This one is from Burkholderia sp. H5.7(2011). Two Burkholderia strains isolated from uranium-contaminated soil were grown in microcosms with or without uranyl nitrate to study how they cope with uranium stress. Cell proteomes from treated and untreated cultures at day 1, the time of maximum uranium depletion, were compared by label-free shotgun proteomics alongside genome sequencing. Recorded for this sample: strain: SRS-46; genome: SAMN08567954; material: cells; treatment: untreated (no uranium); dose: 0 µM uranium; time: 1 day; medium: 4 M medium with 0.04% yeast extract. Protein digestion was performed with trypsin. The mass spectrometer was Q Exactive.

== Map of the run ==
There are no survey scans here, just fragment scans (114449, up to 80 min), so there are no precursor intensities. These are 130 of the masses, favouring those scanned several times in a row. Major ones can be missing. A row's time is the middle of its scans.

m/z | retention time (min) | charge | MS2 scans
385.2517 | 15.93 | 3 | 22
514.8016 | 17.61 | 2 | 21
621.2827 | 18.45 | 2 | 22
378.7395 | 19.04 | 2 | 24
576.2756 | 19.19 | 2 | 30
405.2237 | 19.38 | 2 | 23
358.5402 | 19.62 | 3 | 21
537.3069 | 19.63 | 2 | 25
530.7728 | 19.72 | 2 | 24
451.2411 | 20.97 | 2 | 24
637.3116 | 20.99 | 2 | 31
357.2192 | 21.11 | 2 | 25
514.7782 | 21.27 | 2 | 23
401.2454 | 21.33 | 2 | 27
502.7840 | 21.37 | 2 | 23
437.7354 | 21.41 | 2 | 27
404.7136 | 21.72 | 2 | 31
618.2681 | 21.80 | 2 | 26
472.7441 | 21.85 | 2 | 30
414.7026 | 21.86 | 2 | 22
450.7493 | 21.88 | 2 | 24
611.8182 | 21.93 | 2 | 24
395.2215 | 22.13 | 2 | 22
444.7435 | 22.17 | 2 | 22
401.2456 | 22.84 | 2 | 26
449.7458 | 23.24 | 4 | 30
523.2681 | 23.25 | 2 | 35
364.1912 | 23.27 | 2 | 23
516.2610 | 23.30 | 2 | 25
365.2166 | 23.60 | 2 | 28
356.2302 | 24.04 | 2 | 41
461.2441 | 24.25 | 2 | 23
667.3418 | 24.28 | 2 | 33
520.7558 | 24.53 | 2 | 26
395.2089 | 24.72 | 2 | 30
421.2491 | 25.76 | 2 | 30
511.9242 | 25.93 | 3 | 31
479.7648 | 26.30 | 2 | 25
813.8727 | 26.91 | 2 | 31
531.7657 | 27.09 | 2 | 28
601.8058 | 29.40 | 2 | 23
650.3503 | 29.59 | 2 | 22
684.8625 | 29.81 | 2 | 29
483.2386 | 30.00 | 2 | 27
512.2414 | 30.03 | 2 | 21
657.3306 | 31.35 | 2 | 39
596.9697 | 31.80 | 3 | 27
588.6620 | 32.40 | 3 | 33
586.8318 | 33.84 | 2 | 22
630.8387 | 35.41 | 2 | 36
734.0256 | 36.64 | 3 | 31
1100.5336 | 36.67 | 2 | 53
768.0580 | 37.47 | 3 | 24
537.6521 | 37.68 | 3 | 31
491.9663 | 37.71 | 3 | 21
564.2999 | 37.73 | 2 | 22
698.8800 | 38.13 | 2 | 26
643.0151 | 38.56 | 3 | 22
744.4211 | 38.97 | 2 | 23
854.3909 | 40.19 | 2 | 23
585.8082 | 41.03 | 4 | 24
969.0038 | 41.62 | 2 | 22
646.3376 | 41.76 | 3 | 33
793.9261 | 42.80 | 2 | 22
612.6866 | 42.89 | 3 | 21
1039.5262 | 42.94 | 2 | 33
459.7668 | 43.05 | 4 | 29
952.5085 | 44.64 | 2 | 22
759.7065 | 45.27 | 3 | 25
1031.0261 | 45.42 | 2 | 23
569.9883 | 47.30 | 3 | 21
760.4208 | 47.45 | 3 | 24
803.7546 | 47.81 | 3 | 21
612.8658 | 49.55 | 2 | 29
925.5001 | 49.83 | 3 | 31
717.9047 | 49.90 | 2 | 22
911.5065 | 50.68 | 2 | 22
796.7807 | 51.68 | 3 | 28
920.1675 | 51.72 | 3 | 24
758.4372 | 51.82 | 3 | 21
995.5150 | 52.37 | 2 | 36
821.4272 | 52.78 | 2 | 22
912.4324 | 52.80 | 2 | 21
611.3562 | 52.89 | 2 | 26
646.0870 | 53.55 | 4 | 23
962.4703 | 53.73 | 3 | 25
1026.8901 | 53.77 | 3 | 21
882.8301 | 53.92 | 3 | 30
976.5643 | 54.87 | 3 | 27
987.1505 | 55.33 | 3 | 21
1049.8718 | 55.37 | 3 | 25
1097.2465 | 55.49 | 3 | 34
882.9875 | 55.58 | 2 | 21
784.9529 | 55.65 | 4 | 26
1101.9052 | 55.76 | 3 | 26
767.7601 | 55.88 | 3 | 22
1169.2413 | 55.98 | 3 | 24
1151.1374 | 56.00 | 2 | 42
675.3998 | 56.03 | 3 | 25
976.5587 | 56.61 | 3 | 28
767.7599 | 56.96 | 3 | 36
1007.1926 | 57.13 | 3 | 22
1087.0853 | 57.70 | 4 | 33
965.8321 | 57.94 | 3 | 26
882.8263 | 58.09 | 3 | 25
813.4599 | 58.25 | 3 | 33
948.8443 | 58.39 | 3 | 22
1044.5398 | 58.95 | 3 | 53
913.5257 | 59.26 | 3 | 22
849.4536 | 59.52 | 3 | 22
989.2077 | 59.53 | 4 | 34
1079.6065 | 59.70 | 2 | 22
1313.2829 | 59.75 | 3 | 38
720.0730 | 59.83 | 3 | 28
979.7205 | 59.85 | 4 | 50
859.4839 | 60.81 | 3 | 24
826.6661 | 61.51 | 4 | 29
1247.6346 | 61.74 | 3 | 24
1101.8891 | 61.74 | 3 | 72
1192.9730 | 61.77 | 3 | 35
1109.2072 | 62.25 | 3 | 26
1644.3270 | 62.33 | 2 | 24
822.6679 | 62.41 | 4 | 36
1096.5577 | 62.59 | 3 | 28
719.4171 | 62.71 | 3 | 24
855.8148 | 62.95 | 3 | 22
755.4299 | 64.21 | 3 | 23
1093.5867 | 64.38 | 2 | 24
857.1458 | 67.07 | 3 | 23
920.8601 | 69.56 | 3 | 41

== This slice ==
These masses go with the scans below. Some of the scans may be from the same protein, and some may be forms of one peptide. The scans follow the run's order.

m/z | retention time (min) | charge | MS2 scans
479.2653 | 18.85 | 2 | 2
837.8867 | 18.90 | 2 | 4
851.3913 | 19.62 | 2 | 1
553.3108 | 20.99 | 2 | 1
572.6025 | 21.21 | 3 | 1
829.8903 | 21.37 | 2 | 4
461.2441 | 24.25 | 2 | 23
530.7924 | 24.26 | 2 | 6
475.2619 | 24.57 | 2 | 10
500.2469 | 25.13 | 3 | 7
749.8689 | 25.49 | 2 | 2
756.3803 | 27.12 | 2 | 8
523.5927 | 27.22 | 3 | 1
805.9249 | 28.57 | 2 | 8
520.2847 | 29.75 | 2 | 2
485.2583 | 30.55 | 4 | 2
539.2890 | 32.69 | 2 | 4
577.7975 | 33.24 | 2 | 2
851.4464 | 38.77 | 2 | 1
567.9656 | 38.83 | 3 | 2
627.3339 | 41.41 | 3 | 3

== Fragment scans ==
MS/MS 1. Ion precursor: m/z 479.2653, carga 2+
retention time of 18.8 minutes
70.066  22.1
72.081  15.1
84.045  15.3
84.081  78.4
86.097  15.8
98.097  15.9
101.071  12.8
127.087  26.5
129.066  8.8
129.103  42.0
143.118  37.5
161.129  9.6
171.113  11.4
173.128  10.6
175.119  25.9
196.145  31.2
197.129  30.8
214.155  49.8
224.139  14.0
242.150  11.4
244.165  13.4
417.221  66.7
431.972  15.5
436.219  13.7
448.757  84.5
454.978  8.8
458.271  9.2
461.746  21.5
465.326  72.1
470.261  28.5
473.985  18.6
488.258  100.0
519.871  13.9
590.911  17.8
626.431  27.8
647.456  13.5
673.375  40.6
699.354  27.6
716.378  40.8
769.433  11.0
Peak labels:
m/z 175.12: y1
m/z 417.22: y4
m/z 488.26: y5
m/z 716.38: y7
m/z 242.15: b2
m/z 699.35: y7-NH3
m/z 224.14: b2-H2O
m/z 101.07: a1
m/z 214.16: a2
m/z 470.26: precursor-H2O^2
m/z 84.05: imm. Q-NH3
m/z 86.10: imm. L/I
Match: QIGK[+43.0058]AGANR (confidence 90%)

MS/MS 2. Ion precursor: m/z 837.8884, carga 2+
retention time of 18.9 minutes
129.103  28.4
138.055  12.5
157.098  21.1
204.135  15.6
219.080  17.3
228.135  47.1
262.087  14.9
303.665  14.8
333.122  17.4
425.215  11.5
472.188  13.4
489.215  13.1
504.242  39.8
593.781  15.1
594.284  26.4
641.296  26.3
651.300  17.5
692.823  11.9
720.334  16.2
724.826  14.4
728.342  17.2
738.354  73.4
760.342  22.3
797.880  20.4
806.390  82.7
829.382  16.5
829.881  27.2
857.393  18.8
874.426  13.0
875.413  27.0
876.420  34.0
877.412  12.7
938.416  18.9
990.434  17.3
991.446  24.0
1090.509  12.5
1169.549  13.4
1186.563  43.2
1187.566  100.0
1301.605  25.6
Peak labels:
m/z 204.14: y2
m/z 504.24: y6
m/z 641.30: y7
m/z 738.35: y8
m/z 875.41: y9
m/z 990.43: y10
m/z 1186.56: y12
m/z 593.78: y12^2
m/z 157.10: b2
m/z 228.14: b3
m/z 489.22: b5
m/z 425.22: b5-CH4SO
m/z 472.19: b5-NH3
m/z 129.10: a2
m/z 829.38: precursor-NH3^2
m/z 219.08: int AM[+15.9949]
m/z 262.09: int M[+15.9949]N
m/z 333.12: int AM[+15.9949]N
m/z 829.88: precursor-NH3^2 iso1
Match: GVAM[+15.9949]NPVDHPHGGGEGK (confidence 99%)

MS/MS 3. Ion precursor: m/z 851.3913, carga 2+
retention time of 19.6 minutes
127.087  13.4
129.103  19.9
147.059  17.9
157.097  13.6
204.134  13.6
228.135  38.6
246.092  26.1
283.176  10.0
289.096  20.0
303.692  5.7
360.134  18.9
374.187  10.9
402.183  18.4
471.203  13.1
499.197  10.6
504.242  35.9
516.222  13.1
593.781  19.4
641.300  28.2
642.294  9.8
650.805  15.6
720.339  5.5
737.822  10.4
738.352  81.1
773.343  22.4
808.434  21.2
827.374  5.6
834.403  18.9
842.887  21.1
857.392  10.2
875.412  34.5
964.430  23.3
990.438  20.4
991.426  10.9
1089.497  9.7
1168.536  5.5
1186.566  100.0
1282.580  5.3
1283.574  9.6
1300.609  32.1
Peak labels: no ion series assigned
Match: not identified

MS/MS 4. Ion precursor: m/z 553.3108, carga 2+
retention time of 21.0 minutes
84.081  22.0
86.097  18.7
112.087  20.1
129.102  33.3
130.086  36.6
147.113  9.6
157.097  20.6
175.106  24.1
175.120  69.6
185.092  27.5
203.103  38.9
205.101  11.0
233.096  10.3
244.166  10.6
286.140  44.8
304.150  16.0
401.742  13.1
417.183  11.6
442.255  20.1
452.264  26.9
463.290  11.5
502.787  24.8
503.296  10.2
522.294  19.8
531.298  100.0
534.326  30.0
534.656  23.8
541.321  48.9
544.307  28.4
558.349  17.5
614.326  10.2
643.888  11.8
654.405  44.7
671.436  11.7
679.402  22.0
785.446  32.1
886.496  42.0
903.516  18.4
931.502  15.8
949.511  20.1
Peak labels:
m/z 175.12: y1
m/z 558.35: y4
m/z 671.44: y5
m/z 401.74: y6^2
m/z 903.52: y7
m/z 452.26: y7^2
m/z 502.79: y8^2
m/z 203.10: b2
m/z 304.15: b3
m/z 931.50: b8
m/z 442.26: y3-NH3
m/z 541.32: y4-NH3
m/z 654.41: y5-NH3
m/z 785.45: y6-NH3
m/z 886.50: y7-NH3
m/z 185.09: b2-H2O
m/z 286.14: b3-H2O
m/z 417.18: b4-H2O
m/z 175.11: a2
m/z 544.31: precursor-H2O^2
m/z 205.10: int TM-CO
m/z 233.10: int TM
m/z 86.10: imm. L/I
m/z 112.09: imm. R-NH3
Match: TTTMIVQRR (confidence 99%)

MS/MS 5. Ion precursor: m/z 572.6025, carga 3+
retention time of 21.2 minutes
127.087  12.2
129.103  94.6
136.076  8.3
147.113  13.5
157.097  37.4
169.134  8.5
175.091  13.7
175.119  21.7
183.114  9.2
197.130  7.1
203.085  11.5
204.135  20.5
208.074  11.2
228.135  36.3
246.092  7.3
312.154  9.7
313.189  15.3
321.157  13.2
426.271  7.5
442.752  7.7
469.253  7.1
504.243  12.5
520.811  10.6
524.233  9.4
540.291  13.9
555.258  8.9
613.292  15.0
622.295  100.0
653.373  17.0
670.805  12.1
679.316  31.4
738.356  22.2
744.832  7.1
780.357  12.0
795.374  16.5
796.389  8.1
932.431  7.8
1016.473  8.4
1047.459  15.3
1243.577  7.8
Peak labels:
m/z 147.11: y1
m/z 204.14: y2
m/z 504.24: y6
m/z 321.16: y7^2
m/z 738.36: y8
m/z 932.43: y9
m/z 1047.46: y10
m/z 524.23: y10^2
m/z 1243.58: y12
m/z 622.30: y12^2
m/z 679.32: y13^2
m/z 744.83: y14^2
m/z 780.36: y15^2
m/z 157.10: b2
m/z 228.14: b3
m/z 312.15: y7-H2O^2
m/z 613.29: y12-H2O^2
m/z 670.81: y13-NH3^2
m/z 129.10: a2
m/z 169.13: int PV-CO
m/z 175.09: int AM-CO
m/z 197.13: int PV
m/z 203.09: int AM
m/z 246.09: int MN
Match: GVAMNPVDH[+57.0215]PHGGGEGK (confidence 40%); GVAMNPVDHPH[+57.0215]GGGEGK (confidence 25%)
Localization is not certain.

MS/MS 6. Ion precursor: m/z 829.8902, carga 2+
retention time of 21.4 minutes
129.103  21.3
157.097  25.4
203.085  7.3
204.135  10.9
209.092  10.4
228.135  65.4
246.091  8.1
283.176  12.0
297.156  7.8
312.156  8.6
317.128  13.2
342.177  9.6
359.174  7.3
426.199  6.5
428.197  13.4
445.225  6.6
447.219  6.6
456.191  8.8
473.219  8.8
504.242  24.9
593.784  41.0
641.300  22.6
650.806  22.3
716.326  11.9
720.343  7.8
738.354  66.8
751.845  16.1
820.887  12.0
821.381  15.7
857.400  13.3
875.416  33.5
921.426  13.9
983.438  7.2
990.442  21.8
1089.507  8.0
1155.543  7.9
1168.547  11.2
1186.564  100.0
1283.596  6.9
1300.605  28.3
Compared with scan 2, this peptide measures about 16.00 Da lighter. The peaks in common include scan 2's y2, y6, y7, y8, y9, y10, y12 and y12^2. Moved by the same mass: that scan's b5 to 473.22.
Peak labels:
m/z 204.14: y2
m/z 447.22: y5
m/z 504.24: y6
m/z 641.30: y7
m/z 738.35: y8
m/z 875.42: y9
m/z 990.44: y10
m/z 1089.51: y11
m/z 1186.56: y12
m/z 593.78: y12^2
m/z 1300.61: y13
m/z 650.81: y13^2
m/z 716.33: y14^2
m/z 751.85: y15^2
m/z 157.10: b2
m/z 228.14: b3
m/z 359.17: b4
m/z 473.22: b5
m/z 921.43: b9
m/z 1155.54: b11
m/z 720.34: y8-H2O
m/z 857.40: y9-H2O
m/z 1168.55: y12-H2O
m/z 456.19: b5-NH3
m/z 129.10: a2
m/z 445.23: a5
m/z 820.89: precursor-H2O^2
m/z 821.38: precursor-NH3^2
m/z 203.09: int AM
m/z 246.09: int MN
m/z 312.16: int PVD
m/z 317.13: int AMN
m/z 426.20: int NPVD
Match: GVAMNPVDHPHGGGEGK (confidence 99%)

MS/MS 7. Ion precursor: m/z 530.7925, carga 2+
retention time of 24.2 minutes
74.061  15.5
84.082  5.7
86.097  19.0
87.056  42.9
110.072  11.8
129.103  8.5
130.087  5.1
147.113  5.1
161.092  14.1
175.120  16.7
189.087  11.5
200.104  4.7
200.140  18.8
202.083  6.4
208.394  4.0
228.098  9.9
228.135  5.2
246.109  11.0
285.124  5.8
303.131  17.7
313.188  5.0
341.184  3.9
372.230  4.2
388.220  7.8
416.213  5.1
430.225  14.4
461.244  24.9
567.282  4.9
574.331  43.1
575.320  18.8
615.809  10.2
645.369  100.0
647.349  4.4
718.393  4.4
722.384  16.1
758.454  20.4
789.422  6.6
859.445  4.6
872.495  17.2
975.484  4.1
Peak labels:
m/z 175.12: y1
m/z 461.24: y4
m/z 574.33: y5
m/z 645.37: y6
m/z 758.45: y7
m/z 872.50: y8
m/z 189.09: b2
m/z 303.13: b3
m/z 416.21: b4
m/z 285.12: b3-H2O
m/z 74.06: a1
m/z 161.09: a2
m/z 388.22: a4
m/z 200.10: int QA
m/z 200.14: int NI-CO
m/z 202.08: int SN
m/z 228.14: int NI
m/z 86.10: imm. L/I
m/z 87.06: imm. N
Match: TSNIALSQAR (confidence 99%)

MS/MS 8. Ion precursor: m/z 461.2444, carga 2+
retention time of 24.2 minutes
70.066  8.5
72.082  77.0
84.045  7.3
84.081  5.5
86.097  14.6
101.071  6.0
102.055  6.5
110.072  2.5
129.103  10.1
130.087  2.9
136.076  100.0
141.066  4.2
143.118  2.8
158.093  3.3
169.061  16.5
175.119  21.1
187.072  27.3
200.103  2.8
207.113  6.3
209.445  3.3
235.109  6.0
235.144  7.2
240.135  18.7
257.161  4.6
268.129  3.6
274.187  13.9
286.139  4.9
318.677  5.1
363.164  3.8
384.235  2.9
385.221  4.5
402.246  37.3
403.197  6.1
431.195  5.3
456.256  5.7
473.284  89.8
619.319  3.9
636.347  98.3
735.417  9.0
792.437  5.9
Peak labels:
m/z 175.12: y1
m/z 274.19: y2
m/z 402.25: y3
m/z 473.28: y4
m/z 636.35: y5
m/z 318.68: y5^2
m/z 735.42: y6
m/z 792.44: y7
m/z 187.07: b2
m/z 286.14: b3
m/z 158.09: y1-NH3
m/z 257.16: y2-NH3
m/z 384.24: y3-H2O
m/z 385.22: y3-NH3
m/z 456.26: y4-NH3
m/z 619.32: y5-NH3
m/z 169.06: b2-H2O
m/z 268.13: b3-H2O
m/z 431.20: b4-H2O
m/z 102.06: a1
m/z 200.10: int AQ
m/z 207.11: int YA-CO
m/z 235.11: int YA
m/z 363.16: int YAQ
m/z 72.08: imm. V
m/z 84.05: imm. E-H2O
m/z 101.07: imm. Q
m/z 136.08: imm. Y
Match: EGVYAQVR (confidence 99%)

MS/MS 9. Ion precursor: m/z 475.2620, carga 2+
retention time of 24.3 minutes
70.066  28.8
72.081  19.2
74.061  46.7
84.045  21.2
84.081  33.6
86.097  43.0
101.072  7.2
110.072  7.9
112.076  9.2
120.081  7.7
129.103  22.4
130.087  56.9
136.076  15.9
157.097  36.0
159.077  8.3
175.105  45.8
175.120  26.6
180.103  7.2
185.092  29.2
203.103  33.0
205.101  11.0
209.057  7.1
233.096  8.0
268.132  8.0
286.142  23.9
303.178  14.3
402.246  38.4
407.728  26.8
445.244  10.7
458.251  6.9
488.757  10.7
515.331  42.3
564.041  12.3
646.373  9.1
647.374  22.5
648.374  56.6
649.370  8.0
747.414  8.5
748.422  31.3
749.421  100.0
Against scan 4, this peptide measures about 156.10 Da lighter. The peaks in common include scan 4's b2 and y1. Shifted by that mass: scan 4's y4 to 402.25 (y3 here), y5 to 515.33 (y4 here), y7 to 747.41 (y6 here).
Peak labels:
m/z 175.12: y1
m/z 303.18: y2
m/z 402.25: y3
m/z 515.33: y4
m/z 646.37: y5
m/z 747.41: y6
m/z 203.10: b2
m/z 185.09: b2-H2O
m/z 286.14: b3-H2O
m/z 74.06: a1
m/z 175.11: a2
m/z 72.08: imm. V
m/z 84.05: imm. Q-NH3
m/z 86.10: imm. L/I
m/z 101.07: imm. Q
Match: TTTMIVQR (confidence 99%)

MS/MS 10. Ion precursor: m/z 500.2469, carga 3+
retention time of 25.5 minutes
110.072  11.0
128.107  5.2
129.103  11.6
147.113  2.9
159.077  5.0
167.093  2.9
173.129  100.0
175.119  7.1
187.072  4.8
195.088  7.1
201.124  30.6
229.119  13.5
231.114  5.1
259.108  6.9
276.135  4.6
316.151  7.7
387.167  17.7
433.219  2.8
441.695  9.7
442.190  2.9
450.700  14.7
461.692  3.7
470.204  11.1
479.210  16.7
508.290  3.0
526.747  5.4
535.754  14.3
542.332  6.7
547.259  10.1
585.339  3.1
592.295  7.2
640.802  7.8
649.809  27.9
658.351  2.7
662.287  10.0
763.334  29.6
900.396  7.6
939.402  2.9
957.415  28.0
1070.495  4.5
Peak labels:
m/z 175.12: y1
m/z 433.22: y4
m/z 547.26: y5
m/z 662.29: y6
m/z 763.33: y7
m/z 900.40: y8
m/z 450.70: y8^2
m/z 957.42: y9
m/z 479.21: y9^2
m/z 1070.50: y10
m/z 535.75: y10^2
m/z 592.30: y11^2
m/z 649.81: y12^2
m/z 201.12: b2
m/z 316.15: b3
m/z 441.70: y8-H2O^2
m/z 442.19: y8-NH3^2
m/z 939.40: y9-H2O
m/z 470.20: y9-H2O^2
m/z 526.75: y10-H2O^2
m/z 640.80: y12-H2O^2
m/z 173.13: a2
m/z 167.09: int GH-CO
m/z 195.09: int GH
m/z 229.12: int DI
m/z 110.07: imm. H
Match: TVDIIGHTDNSGNR (confidence 50%); TVDLIGHTDNSGNR (confidence 50%)
The I/L forms fit the peaks equally well.

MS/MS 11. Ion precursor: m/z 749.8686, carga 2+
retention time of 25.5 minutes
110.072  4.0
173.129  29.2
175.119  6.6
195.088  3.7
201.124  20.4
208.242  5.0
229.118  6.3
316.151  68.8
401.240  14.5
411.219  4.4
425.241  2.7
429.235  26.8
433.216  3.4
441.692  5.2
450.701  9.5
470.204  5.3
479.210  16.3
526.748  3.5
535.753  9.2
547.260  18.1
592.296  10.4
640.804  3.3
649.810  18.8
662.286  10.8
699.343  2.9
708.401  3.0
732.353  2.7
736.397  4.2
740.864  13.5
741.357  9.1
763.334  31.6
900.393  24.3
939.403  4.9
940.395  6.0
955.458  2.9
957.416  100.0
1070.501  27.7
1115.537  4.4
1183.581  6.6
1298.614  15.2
Peak labels:
m/z 175.12: y1
m/z 433.22: y4
m/z 547.26: y5
m/z 662.29: y6
m/z 763.33: y7
m/z 900.39: y8
m/z 450.70: y8^2
m/z 957.42: y9
m/z 479.21: y9^2
m/z 1070.50: y10
m/z 535.75: y10^2
m/z 1183.58: y11
m/z 592.30: y11^2
m/z 1298.61: y12
m/z 649.81: y12^2
m/z 699.34: y13^2
m/z 201.12: b2
m/z 316.15: b3
m/z 429.24: b4
m/z 736.40: b7
m/z 441.69: y8-H2O^2
m/z 939.40: y9-H2O
m/z 940.40: y9-NH3
m/z 470.20: y9-H2O^2
m/z 526.75: y10-H2O^2
m/z 640.80: y12-H2O^2
m/z 173.13: a2
m/z 401.24: a4
m/z 708.40: a7
m/z 740.86: precursor-H2O^2
m/z 741.36: precursor-NH3^2
m/z 195.09: int GH
m/z 229.12: int DI
m/z 110.07: imm. H
Match: TVDIIGHTDNSGNR (confidence 50%); TVDLIGHTDNSGNR (confidence 50%)
The I/L forms fit the peaks equally well.

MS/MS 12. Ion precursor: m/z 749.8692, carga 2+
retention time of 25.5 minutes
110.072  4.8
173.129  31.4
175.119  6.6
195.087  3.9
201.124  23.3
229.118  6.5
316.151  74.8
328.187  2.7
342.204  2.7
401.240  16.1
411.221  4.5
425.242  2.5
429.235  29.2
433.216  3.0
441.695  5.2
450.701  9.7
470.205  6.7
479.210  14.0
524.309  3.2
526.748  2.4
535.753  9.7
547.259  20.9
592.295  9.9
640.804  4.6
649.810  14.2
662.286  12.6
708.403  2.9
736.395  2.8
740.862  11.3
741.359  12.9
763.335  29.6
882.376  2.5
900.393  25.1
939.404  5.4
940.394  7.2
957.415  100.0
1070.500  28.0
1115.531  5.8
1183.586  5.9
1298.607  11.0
Peak labels:
m/z 175.12: y1
m/z 433.22: y4
m/z 547.26: y5
m/z 662.29: y6
m/z 763.34: y7
m/z 900.39: y8
m/z 450.70: y8^2
m/z 957.42: y9
m/z 479.21: y9^2
m/z 1070.50: y10
m/z 535.75: y10^2
m/z 1183.59: y11
m/z 592.30: y11^2
m/z 1298.61: y12
m/z 649.81: y12^2
m/z 201.12: b2
m/z 316.15: b3
m/z 429.24: b4
m/z 736.40: b7
m/z 882.38: y8-H2O
m/z 441.70: y8-H2O^2
m/z 939.40: y9-H2O
m/z 940.39: y9-NH3
m/z 470.21: y9-H2O^2
m/z 526.75: y10-H2O^2
m/z 640.80: y12-H2O^2
m/z 411.22: b4-H2O
m/z 524.31: b5-H2O
m/z 173.13: a2
m/z 401.24: a4
m/z 708.40: a7
m/z 740.86: precursor-H2O^2
m/z 741.36: precursor-NH3^2
m/z 195.09: int GH
m/z 229.12: int DI
m/z 328.19: int VDI
m/z 342.20: int DII
m/z 110.07: imm. H
Match: TVDIIGHTDNSGNR (confidence 50%); TVDLIGHTDNSGNR (confidence 50%)
The I/L forms fit the peaks equally well.

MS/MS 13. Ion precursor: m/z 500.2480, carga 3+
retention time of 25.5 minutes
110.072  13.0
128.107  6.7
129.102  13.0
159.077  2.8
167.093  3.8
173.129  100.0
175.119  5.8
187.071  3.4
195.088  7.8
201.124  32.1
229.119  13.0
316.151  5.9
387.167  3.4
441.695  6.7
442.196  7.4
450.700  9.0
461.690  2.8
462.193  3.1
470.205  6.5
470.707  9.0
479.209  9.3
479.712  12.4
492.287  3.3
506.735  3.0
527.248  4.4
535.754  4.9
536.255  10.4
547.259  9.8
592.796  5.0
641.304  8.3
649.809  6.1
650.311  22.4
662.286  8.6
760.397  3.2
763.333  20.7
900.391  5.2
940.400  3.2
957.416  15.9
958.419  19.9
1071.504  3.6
Peak labels:
m/z 175.12: y1
m/z 547.26: y5
m/z 662.29: y6
m/z 763.33: y7
m/z 900.39: y8
m/z 450.70: y8^2
m/z 957.42: y9
m/z 479.21: y9^2
m/z 535.75: y10^2
m/z 649.81: y12^2
m/z 201.12: b2
m/z 316.15: b3
m/z 441.70: y8-H2O^2
m/z 470.21: y9-H2O^2
m/z 173.13: a2
m/z 167.09: int GH-CO
m/z 195.09: int GH
m/z 229.12: int DI
m/z 110.07: imm. H
m/z 442.20: y8-H2O^2 iso1
Match: TVDIIGHTDNSGNR (confidence 50%); TVDLIGHTDNSGNR (confidence 50%)
The I/L forms fit the peaks equally well.

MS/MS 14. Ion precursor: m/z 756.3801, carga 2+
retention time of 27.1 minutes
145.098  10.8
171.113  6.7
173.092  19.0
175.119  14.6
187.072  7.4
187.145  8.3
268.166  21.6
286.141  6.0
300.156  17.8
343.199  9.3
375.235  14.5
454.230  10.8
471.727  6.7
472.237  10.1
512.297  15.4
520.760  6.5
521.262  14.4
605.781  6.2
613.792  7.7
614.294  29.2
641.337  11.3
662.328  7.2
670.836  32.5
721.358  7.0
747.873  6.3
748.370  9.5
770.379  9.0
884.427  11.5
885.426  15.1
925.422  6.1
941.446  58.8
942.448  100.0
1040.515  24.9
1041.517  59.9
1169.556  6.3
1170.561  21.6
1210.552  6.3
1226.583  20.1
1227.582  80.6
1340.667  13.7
Peak labels:
m/z 175.12: y1
m/z 375.24: y3
m/z 512.30: y4
m/z 641.34: y5
m/z 770.38: y6
m/z 884.43: y7
m/z 941.45: y8
m/z 1040.52: y9
m/z 520.76: y9^2
m/z 1169.56: y10
m/z 1226.58: y11
m/z 613.79: y11^2
m/z 173.09: b2
m/z 343.20: b4
m/z 472.24: b5
m/z 268.17: b3-H2O
m/z 454.23: b5-H2O
m/z 145.10: a2
m/z 747.87: precursor-NH3^2
m/z 286.14: int GEV
m/z 300.16: int IGE
m/z 748.37: precursor-NH3^2 iso1
Match: ATIGEVGNEEHSLR (confidence 99%)

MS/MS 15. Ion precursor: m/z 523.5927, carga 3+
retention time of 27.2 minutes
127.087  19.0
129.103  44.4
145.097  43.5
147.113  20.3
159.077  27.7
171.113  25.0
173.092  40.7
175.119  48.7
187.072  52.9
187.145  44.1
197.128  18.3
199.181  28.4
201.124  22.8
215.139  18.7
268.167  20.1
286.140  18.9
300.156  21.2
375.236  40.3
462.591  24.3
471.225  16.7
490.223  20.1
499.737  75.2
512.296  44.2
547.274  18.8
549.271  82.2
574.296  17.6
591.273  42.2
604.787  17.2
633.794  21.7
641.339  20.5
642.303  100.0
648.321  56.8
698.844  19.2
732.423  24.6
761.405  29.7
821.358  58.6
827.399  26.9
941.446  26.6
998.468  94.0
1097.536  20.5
Relative to scan 14, this peptide measures about 57.01 Da heavier. Recurring here: that scan's b2, y1, y3, y4 and y5. Moved by the same mass, divided by the ion's charge: that scan's y6 to 827.40, y7 to 941.45, y8 to 998.47, y9 to 1097.54, y9^2 to 549.27.
Peak labels:
m/z 175.12: y1
m/z 375.24: y3
m/z 512.30: y4
m/z 641.34: y5
m/z 827.40: y6
m/z 941.45: y7
m/z 471.23: y7^2
m/z 998.47: y8
m/z 499.74: y8^2
m/z 1097.54: y9
m/z 549.27: y9^2
m/z 642.30: y11^2
m/z 698.84: y12^2
m/z 173.09: b2
m/z 604.79: y10-H2O^2
m/z 633.79: y11-NH3^2
m/z 268.17: b3-H2O
m/z 145.10: a2
m/z 159.08: int GE-CO
m/z 171.11: int IG
m/z 187.07: int GE
m/z 187.15: int TI-CO
m/z 197.13: int TI-H2O
m/z 201.12: int SL
m/z 215.14: int TI
m/z 286.14: int GEV
m/z 300.16: int IGE
Match: ATIGEVGNE[+57.0215]EHSLR (confidence 70%)

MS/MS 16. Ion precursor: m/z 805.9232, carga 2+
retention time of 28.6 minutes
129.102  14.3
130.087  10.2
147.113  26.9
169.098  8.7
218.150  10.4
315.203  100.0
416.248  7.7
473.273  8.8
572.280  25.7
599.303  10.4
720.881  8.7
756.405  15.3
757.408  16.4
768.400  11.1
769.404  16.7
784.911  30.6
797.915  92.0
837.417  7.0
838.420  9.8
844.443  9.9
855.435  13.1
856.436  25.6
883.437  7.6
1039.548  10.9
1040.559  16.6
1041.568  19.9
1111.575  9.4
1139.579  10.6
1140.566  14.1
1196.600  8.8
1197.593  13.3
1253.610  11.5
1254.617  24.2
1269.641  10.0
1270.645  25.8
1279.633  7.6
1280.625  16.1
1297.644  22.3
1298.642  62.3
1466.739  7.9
Peak labels:
m/z 147.11: y1
m/z 218.15: y2
m/z 315.20: y3
m/z 416.25: y4
m/z 473.27: y5
m/z 756.41: y7
m/z 572.28: b6
m/z 768.40: b8
m/z 855.44: b9
m/z 129.10: y1-H2O
m/z 130.09: y1-NH3
m/z 837.42: b9-H2O
Match: TAAGRDPVSPWGTPAK (confidence 99%)

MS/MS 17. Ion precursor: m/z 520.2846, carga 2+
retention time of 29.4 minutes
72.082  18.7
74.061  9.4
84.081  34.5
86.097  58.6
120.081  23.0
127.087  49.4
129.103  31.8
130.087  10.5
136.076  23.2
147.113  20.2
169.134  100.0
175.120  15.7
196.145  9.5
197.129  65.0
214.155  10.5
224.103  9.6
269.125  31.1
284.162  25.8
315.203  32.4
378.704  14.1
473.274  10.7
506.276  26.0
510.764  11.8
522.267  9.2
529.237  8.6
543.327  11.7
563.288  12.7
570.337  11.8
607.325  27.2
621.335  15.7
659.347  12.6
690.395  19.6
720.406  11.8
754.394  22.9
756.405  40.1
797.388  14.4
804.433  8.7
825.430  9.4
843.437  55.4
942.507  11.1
Relative to scan 16, the neutral mass is about 571.28 Da lighter. Recurring here: scan 16's y1, y3, y5 and y7. Shifted by that mass: scan 16's b8 to 197.13 (b2 here), b9 to 284.16 (b3 here).
Peak labels:
m/z 147.11: y1
m/z 315.20: y3
m/z 473.27: y5
m/z 659.35: y6
m/z 756.41: y7
m/z 378.70: y7^2
m/z 843.44: y8
m/z 942.51: y9
m/z 197.13: b2
m/z 284.16: b3
m/z 129.10: y1-H2O
m/z 130.09: y1-NH3
m/z 825.43: y8-H2O
m/z 169.13: a2
m/z 72.08: imm. V
m/z 74.06: imm. T
m/z 84.08: imm. K-NH3
Match: PVSPWGTPAK (confidence 99%)

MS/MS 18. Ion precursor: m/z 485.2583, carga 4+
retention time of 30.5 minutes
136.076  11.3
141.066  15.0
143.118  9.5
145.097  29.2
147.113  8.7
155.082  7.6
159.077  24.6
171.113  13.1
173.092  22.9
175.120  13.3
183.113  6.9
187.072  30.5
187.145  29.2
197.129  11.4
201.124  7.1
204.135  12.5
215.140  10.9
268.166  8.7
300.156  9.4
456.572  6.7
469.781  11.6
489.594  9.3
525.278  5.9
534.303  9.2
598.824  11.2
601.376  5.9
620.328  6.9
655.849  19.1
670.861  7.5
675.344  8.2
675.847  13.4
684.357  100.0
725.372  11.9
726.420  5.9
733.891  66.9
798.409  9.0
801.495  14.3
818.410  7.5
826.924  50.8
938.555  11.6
Relative to scan 14, this peptide measures about 426.26 Da heavier. The peaks in common include that scan's b2. Shifted by that mass, divided by the ion's charge: scan 14's y1 to 601.38 (y5 here), y3 to 801.50 (y7 here), y4 to 938.56 (y8 here), y9^2 to 733.89 (y13^2 here), y11^2 to 826.92 (y15^2 here).
Peak labels:
m/z 147.11: y1
m/z 204.14: y2
m/z 601.38: y5
m/z 801.50: y7
m/z 938.56: y8
m/z 469.78: y8^2
m/z 534.30: y9^2
m/z 598.82: y10^2
m/z 655.85: y11^2
m/z 684.36: y12^2
m/z 456.57: y12^3
m/z 733.89: y13^2
m/z 489.59: y13^3
m/z 798.41: y14^2
m/z 826.92: y15^2
m/z 173.09: b2
m/z 675.85: y12-NH3^2
m/z 725.37: y13-NH3^2
m/z 818.41: y15-NH3^2
m/z 155.08: b2-H2O
m/z 268.17: b3-H2O
m/z 145.10: a2
m/z 143.12: int IG-CO
m/z 159.08: int GE-CO
m/z 171.11: int IG
m/z 183.11: int SL-H2O
m/z 187.07: int GE
m/z 187.15: int TI-CO
m/z 197.13: int TI-H2O
m/z 201.12: int SL
m/z 215.14: int TI
m/z 300.16: int IGE
Match: ATIGEVGNEEHSLRQIGK (confidence 99%)

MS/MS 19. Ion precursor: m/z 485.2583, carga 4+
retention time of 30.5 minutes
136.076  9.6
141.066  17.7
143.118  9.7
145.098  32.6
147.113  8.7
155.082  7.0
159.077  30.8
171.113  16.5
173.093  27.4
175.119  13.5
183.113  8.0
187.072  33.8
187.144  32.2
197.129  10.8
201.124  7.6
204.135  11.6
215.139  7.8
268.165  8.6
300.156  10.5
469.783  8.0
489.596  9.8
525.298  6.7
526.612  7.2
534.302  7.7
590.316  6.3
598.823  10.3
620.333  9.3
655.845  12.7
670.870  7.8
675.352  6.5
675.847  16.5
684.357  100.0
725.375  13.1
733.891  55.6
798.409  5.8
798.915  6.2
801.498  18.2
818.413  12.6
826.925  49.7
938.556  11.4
Same precursor as scan 18 and at about the same time. Recurring here: scan 18's y9^2, y10^2, y11^2, y12^2, y13^2, y13^3, y14^2 and y15^2.
Peak labels:
m/z 147.11: y1
m/z 204.14: y2
m/z 801.50: y7
m/z 938.56: y8
m/z 469.78: y8^2
m/z 534.30: y9^2
m/z 598.82: y10^2
m/z 655.85: y11^2
m/z 684.36: y12^2
m/z 733.89: y13^2
m/z 489.60: y13^3
m/z 798.41: y14^2
m/z 826.93: y15^2
m/z 173.09: b2
m/z 525.30: y9-H2O^2
m/z 590.32: y10-NH3^2
m/z 675.35: y12-H2O^2
m/z 675.85: y12-NH3^2
m/z 725.38: y13-NH3^2
m/z 818.41: y15-NH3^2
m/z 155.08: b2-H2O
m/z 268.17: b3-H2O
m/z 145.10: a2
m/z 143.12: int IG-CO
m/z 159.08: int GE-CO
m/z 171.11: int IG
m/z 183.11: int SL-H2O
m/z 187.07: int GE
m/z 187.14: int TI-CO
m/z 197.13: int TI-H2O
m/z 201.12: int SL
m/z 215.14: int TI
m/z 300.16: int IGE
m/z 798.92: y14^2 iso1
Match: ATIGEVGNEEHSLRQIGK (confidence 99%)

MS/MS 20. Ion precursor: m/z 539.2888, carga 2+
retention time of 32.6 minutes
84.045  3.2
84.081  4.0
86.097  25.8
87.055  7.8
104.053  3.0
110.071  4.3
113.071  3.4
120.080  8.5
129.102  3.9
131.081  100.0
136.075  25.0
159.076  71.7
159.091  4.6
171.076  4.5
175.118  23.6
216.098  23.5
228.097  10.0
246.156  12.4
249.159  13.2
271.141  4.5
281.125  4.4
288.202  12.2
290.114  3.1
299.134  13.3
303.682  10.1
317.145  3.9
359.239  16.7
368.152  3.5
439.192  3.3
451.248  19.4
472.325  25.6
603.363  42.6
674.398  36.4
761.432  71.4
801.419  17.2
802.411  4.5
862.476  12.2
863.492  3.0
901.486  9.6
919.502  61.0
Peak labels:
m/z 175.12: y1
m/z 246.16: y2
m/z 359.24: y3
m/z 472.33: y4
m/z 603.36: y5
m/z 674.40: y6
m/z 761.43: y7
m/z 862.48: y8
m/z 919.50: y9
m/z 159.08: b2
m/z 216.10: b3
m/z 317.15: b4
m/z 901.49: y9-H2O
m/z 451.25: y9-H2O^2
m/z 299.13: b4-H2O
m/z 131.08: a2
m/z 290.11: int SAM
m/z 86.10: imm. L/I
m/z 104.05: imm. M
Match: SAGTSAMLLAR (confidence 99%)

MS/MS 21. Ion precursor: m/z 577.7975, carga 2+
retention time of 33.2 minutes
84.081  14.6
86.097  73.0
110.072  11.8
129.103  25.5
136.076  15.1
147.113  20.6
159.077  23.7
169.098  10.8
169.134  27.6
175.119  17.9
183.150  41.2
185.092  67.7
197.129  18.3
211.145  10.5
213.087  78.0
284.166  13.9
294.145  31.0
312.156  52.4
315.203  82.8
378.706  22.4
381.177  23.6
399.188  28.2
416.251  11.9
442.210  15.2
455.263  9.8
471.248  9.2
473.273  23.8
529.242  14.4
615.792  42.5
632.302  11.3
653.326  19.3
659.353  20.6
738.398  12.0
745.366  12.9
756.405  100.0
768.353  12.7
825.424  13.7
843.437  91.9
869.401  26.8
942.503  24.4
Against scan 17, this peptide measures about 115.03 Da heavier. The peaks in common include scan 17's y1, y3, y5, y6, y7, y7^2, y8 and y9. Shifted by that mass: that scan's b2 to 312.16 (b3 here), b3 to 399.19 (b4 here).
Peak labels:
m/z 147.11: y1
m/z 315.20: y3
m/z 416.25: y4
m/z 473.27: y5
m/z 659.35: y6
m/z 756.41: y7
m/z 378.71: y7^2
m/z 843.44: y8
m/z 942.50: y9
m/z 213.09: b2
m/z 312.16: b3
m/z 399.19: b4
m/z 129.10: y1-H2O
m/z 455.26: y5-H2O
m/z 738.40: y7-H2O
m/z 825.42: y8-H2O
m/z 294.15: b3-H2O
m/z 381.18: b4-H2O
m/z 185.09: a2
m/z 159.08: int GT
m/z 169.10: int PA
m/z 169.13: int PV-CO
m/z 197.13: int PV
m/z 442.21: int PWGT
m/z 84.08: imm. K-NH3
Match: DPVSPWGTPAK (confidence 99%)

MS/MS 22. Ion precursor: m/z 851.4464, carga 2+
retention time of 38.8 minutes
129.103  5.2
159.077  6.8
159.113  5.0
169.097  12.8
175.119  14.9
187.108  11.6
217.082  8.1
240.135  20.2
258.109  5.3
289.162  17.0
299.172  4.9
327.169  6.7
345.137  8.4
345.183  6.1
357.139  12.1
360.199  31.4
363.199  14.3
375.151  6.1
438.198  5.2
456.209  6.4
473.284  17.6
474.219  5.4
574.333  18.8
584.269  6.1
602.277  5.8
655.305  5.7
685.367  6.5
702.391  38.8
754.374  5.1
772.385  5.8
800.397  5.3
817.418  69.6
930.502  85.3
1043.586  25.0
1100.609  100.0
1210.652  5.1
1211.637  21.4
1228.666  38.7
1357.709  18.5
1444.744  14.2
Peak labels:
m/z 175.12: y1
m/z 289.16: y2
m/z 360.20: y3
m/z 473.28: y4
m/z 574.33: y5
m/z 702.39: y6
m/z 817.42: y7
m/z 930.50: y8
m/z 1043.59: y9
m/z 1100.61: y10
m/z 1228.67: y11
m/z 1357.71: y12
m/z 1444.74: y13
m/z 187.11: b2
m/z 474.22: b5
m/z 602.28: b6
m/z 772.39: b8
m/z 685.37: y6-NH3
m/z 800.40: y7-NH3
m/z 1210.65: y11-H2O
m/z 1211.64: y11-NH3
m/z 169.10: b2-H2O
m/z 240.14: b3-H2O
m/z 327.17: b4-H2O
m/z 456.21: b5-H2O
m/z 584.27: b6-H2O
m/z 754.37: b8-H2O
m/z 159.11: a2
m/z 159.08: int SA
m/z 217.08: int SE
m/z 258.11: int EQ
m/z 299.17: int QGL
m/z 375.15: int SASE
Match: VSASEQGLLDQTLANR (confidence 99%)

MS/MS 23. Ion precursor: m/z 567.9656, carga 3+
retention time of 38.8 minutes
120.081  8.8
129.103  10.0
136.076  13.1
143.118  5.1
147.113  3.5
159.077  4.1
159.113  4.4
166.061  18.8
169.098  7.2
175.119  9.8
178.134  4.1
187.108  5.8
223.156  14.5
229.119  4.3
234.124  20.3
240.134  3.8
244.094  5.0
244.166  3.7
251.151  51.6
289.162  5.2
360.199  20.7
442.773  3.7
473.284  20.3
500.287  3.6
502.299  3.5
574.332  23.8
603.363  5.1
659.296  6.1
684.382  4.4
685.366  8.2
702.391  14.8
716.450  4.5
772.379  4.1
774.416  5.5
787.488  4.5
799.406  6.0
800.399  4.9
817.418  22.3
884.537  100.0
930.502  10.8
The same neutral mass as scan 22, in a different charge state and at about the same time. The peaks in common include scan 22's y1, y2, y3, y4, y5, y6, y7 and y8.
Peak labels:
m/z 175.12: y1
m/z 289.16: y2
m/z 360.20: y3
m/z 473.28: y4
m/z 574.33: y5
m/z 702.39: y6
m/z 817.42: y7
m/z 930.50: y8
m/z 187.11: b2
m/z 659.30: b7
m/z 772.38: b8
m/z 684.38: y6-H2O
m/z 685.37: y6-NH3
m/z 799.41: y7-H2O
m/z 800.40: y7-NH3
m/z 169.10: b2-H2O
m/z 240.13: b3-H2O
m/z 159.11: a2
Match: VSASEQGLLDQTLANR (confidence 99%)

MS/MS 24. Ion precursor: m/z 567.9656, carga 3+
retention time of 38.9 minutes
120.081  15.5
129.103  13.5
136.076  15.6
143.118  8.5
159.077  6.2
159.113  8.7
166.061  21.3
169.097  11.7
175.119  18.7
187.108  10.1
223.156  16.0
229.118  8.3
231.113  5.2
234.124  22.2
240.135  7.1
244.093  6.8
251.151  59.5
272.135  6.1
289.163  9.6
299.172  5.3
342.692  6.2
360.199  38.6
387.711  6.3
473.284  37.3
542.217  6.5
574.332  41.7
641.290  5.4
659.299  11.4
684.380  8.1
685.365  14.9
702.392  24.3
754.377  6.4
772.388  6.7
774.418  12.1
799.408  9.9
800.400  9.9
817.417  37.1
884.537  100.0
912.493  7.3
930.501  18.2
The same precursor as scan 23 and at about the same time. Recurring here: that scan's y1, y2, y3, y4, y5, y6, y7 and y8.
Peak labels:
m/z 175.12: y1
m/z 289.16: y2
m/z 360.20: y3
m/z 473.28: y4
m/z 574.33: y5
m/z 702.39: y6
m/z 817.42: y7
m/z 930.50: y8
m/z 187.11: b2
m/z 659.30: b7
m/z 772.39: b8
m/z 272.14: y2-NH3
m/z 684.38: y6-H2O
m/z 685.37: y6-NH3
m/z 342.69: y6-H2O^2
m/z 799.41: y7-H2O
m/z 912.49: y8-H2O
m/z 169.10: b2-H2O
m/z 240.14: b3-H2O
m/z 641.29: b7-H2O
m/z 754.38: b8-H2O
m/z 159.11: a2
m/z 159.08: int SA
m/z 229.12: int LD
m/z 244.09: int DQ
m/z 299.17: int QGL
Match: VSASEQGLLDQTLANR (confidence 99%)

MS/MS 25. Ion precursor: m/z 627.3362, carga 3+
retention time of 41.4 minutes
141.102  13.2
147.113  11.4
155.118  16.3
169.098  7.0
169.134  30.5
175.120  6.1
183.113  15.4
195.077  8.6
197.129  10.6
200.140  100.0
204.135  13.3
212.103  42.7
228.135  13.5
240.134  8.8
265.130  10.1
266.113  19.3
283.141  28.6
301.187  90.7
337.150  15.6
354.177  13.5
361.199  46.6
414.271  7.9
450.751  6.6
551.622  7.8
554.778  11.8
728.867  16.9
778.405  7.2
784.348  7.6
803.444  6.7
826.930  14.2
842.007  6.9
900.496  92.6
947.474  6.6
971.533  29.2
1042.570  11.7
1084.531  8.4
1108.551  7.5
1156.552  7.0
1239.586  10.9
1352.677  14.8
Peak labels:
m/z 147.11: y1
m/z 204.14: y2
m/z 301.19: y3
m/z 414.27: y4
m/z 947.47: y8
m/z 1084.53: y9
m/z 728.87: y13^2
m/z 778.41: y14^2
m/z 826.93: y15^2
m/z 551.62: y15^3
m/z 228.14: b2
m/z 200.14: a2
Match: NIPVGTTIHC[+57.0215]IEMLPGK (confidence 99%)
Probably mixed in: NPAAPTLIDWR (2+), giving y1 175.12, b2 212.10, b3 283.14, b4 354.18, y2 361.20, y6 803.44, y7 900.50, y8 971.53, y9 1042.57

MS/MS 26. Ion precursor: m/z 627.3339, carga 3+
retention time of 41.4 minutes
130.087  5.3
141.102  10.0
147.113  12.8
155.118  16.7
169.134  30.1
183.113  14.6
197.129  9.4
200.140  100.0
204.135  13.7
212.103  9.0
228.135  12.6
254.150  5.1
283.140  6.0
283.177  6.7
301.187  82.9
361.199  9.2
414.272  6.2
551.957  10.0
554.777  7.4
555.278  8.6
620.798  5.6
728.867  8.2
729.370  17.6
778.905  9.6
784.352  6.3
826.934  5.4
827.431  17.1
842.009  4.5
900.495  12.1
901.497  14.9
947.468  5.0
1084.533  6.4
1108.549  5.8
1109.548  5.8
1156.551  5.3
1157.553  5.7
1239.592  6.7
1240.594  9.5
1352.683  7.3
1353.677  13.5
The same precursor as scan 25 and at about the same time. Recurring here: scan 25's y1, y2, y3, y4, y8, y9, y13^2 and y15^2.
Peak labels:
m/z 147.11: y1
m/z 204.14: y2
m/z 301.19: y3
m/z 414.27: y4
m/z 947.47: y8
m/z 1084.53: y9
m/z 728.87: y13^2
m/z 826.93: y15^2
m/z 228.14: b2
m/z 130.09: y1-NH3
m/z 283.18: y3-H2O
m/z 200.14: a2
m/z 169.13: int PV-CO
m/z 197.13: int PV
m/z 254.15: int PVG
Match: NIPVGTTIHC[+57.0215]IEMLPGK (confidence 99%)

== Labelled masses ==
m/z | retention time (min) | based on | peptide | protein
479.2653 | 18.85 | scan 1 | QIGK[+43.0058]AGANR | rplB
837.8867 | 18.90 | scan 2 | GVAM[+15.9949]NPVDHPHGGGEGK | rplB
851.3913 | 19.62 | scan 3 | unknown | -
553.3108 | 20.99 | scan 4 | TTTMIVQRR | rplB
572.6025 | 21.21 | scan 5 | GVAMNPVDH[+57.0215]PHGGGEGK (only a guess) | rplB, if the peptide is right
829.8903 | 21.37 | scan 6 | GVAMNPVDHPHGGGEGK | rplB
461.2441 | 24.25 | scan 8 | EGVYAQVR | rplB
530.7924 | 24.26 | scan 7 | TSNIALSQAR | Cell envelope biogenesis protein OmpA (A0A0J5WJM8)
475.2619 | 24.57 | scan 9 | TTTMIVQR | rplB
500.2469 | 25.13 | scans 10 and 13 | TVDIIGHTDNSGNR (I or L uncertain) | Cell envelope biogenesis protein OmpA (A0A0J5WJM8)
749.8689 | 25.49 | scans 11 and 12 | TVDIIGHTDNSGNR (I or L uncertain) | Cell envelope biogenesis protein OmpA (A0A0J5WJM8)
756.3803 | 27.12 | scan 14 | ATIGEVGNEEHSLR | rplB
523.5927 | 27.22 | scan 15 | ATIGEVGNE[+57.0215]EHSLR (uncertain) | rplB, if the peptide is right
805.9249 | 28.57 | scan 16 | TAAGRDPVSPWGTPAK | rplB
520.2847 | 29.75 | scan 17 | PVSPWGTPAK | rplB
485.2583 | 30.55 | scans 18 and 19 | ATIGEVGNEEHSLRQIGK | rplB
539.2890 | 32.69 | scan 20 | SAGTSAMLLAR | rplB
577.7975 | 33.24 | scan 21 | DPVSPWGTPAK | rplB
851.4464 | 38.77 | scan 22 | VSASEQGLLDQTLANR | a variant or close relative of Cell envelope biogenesis protein OmpA (A0A0J5WJM8)
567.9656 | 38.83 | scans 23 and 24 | VSASEQGLLDQTLANR | a variant or close relative of Cell envelope biogenesis protein OmpA (A0A0J5WJM8)
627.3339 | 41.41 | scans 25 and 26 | NIPVGTTIHC[+57.0215]IEMLPGK | rplB

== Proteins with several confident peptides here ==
- Scans 1, 2, 4, 6, 8, 9, 14, 16, 17, 18, 19, 20, 21, 25 and 26: 12 peptides of Large ribosomal subunit protein uL2 (rplB, A0A124R6Y8, Burkholderia ubonensis). These scans cover residues 134-150, 157-175, 190-212, 222-254 and 264-272 of its 275 residues. Scans 5 and 15 may belong here too.
- Scans 7, 10, 11, 12, 13, 22, 23 and 24: 3 peptides of Cell envelope biogenesis protein OmpA (VL15_33105, A0A0J5WJM8, Burkholderia cepacia) or of its close relatives.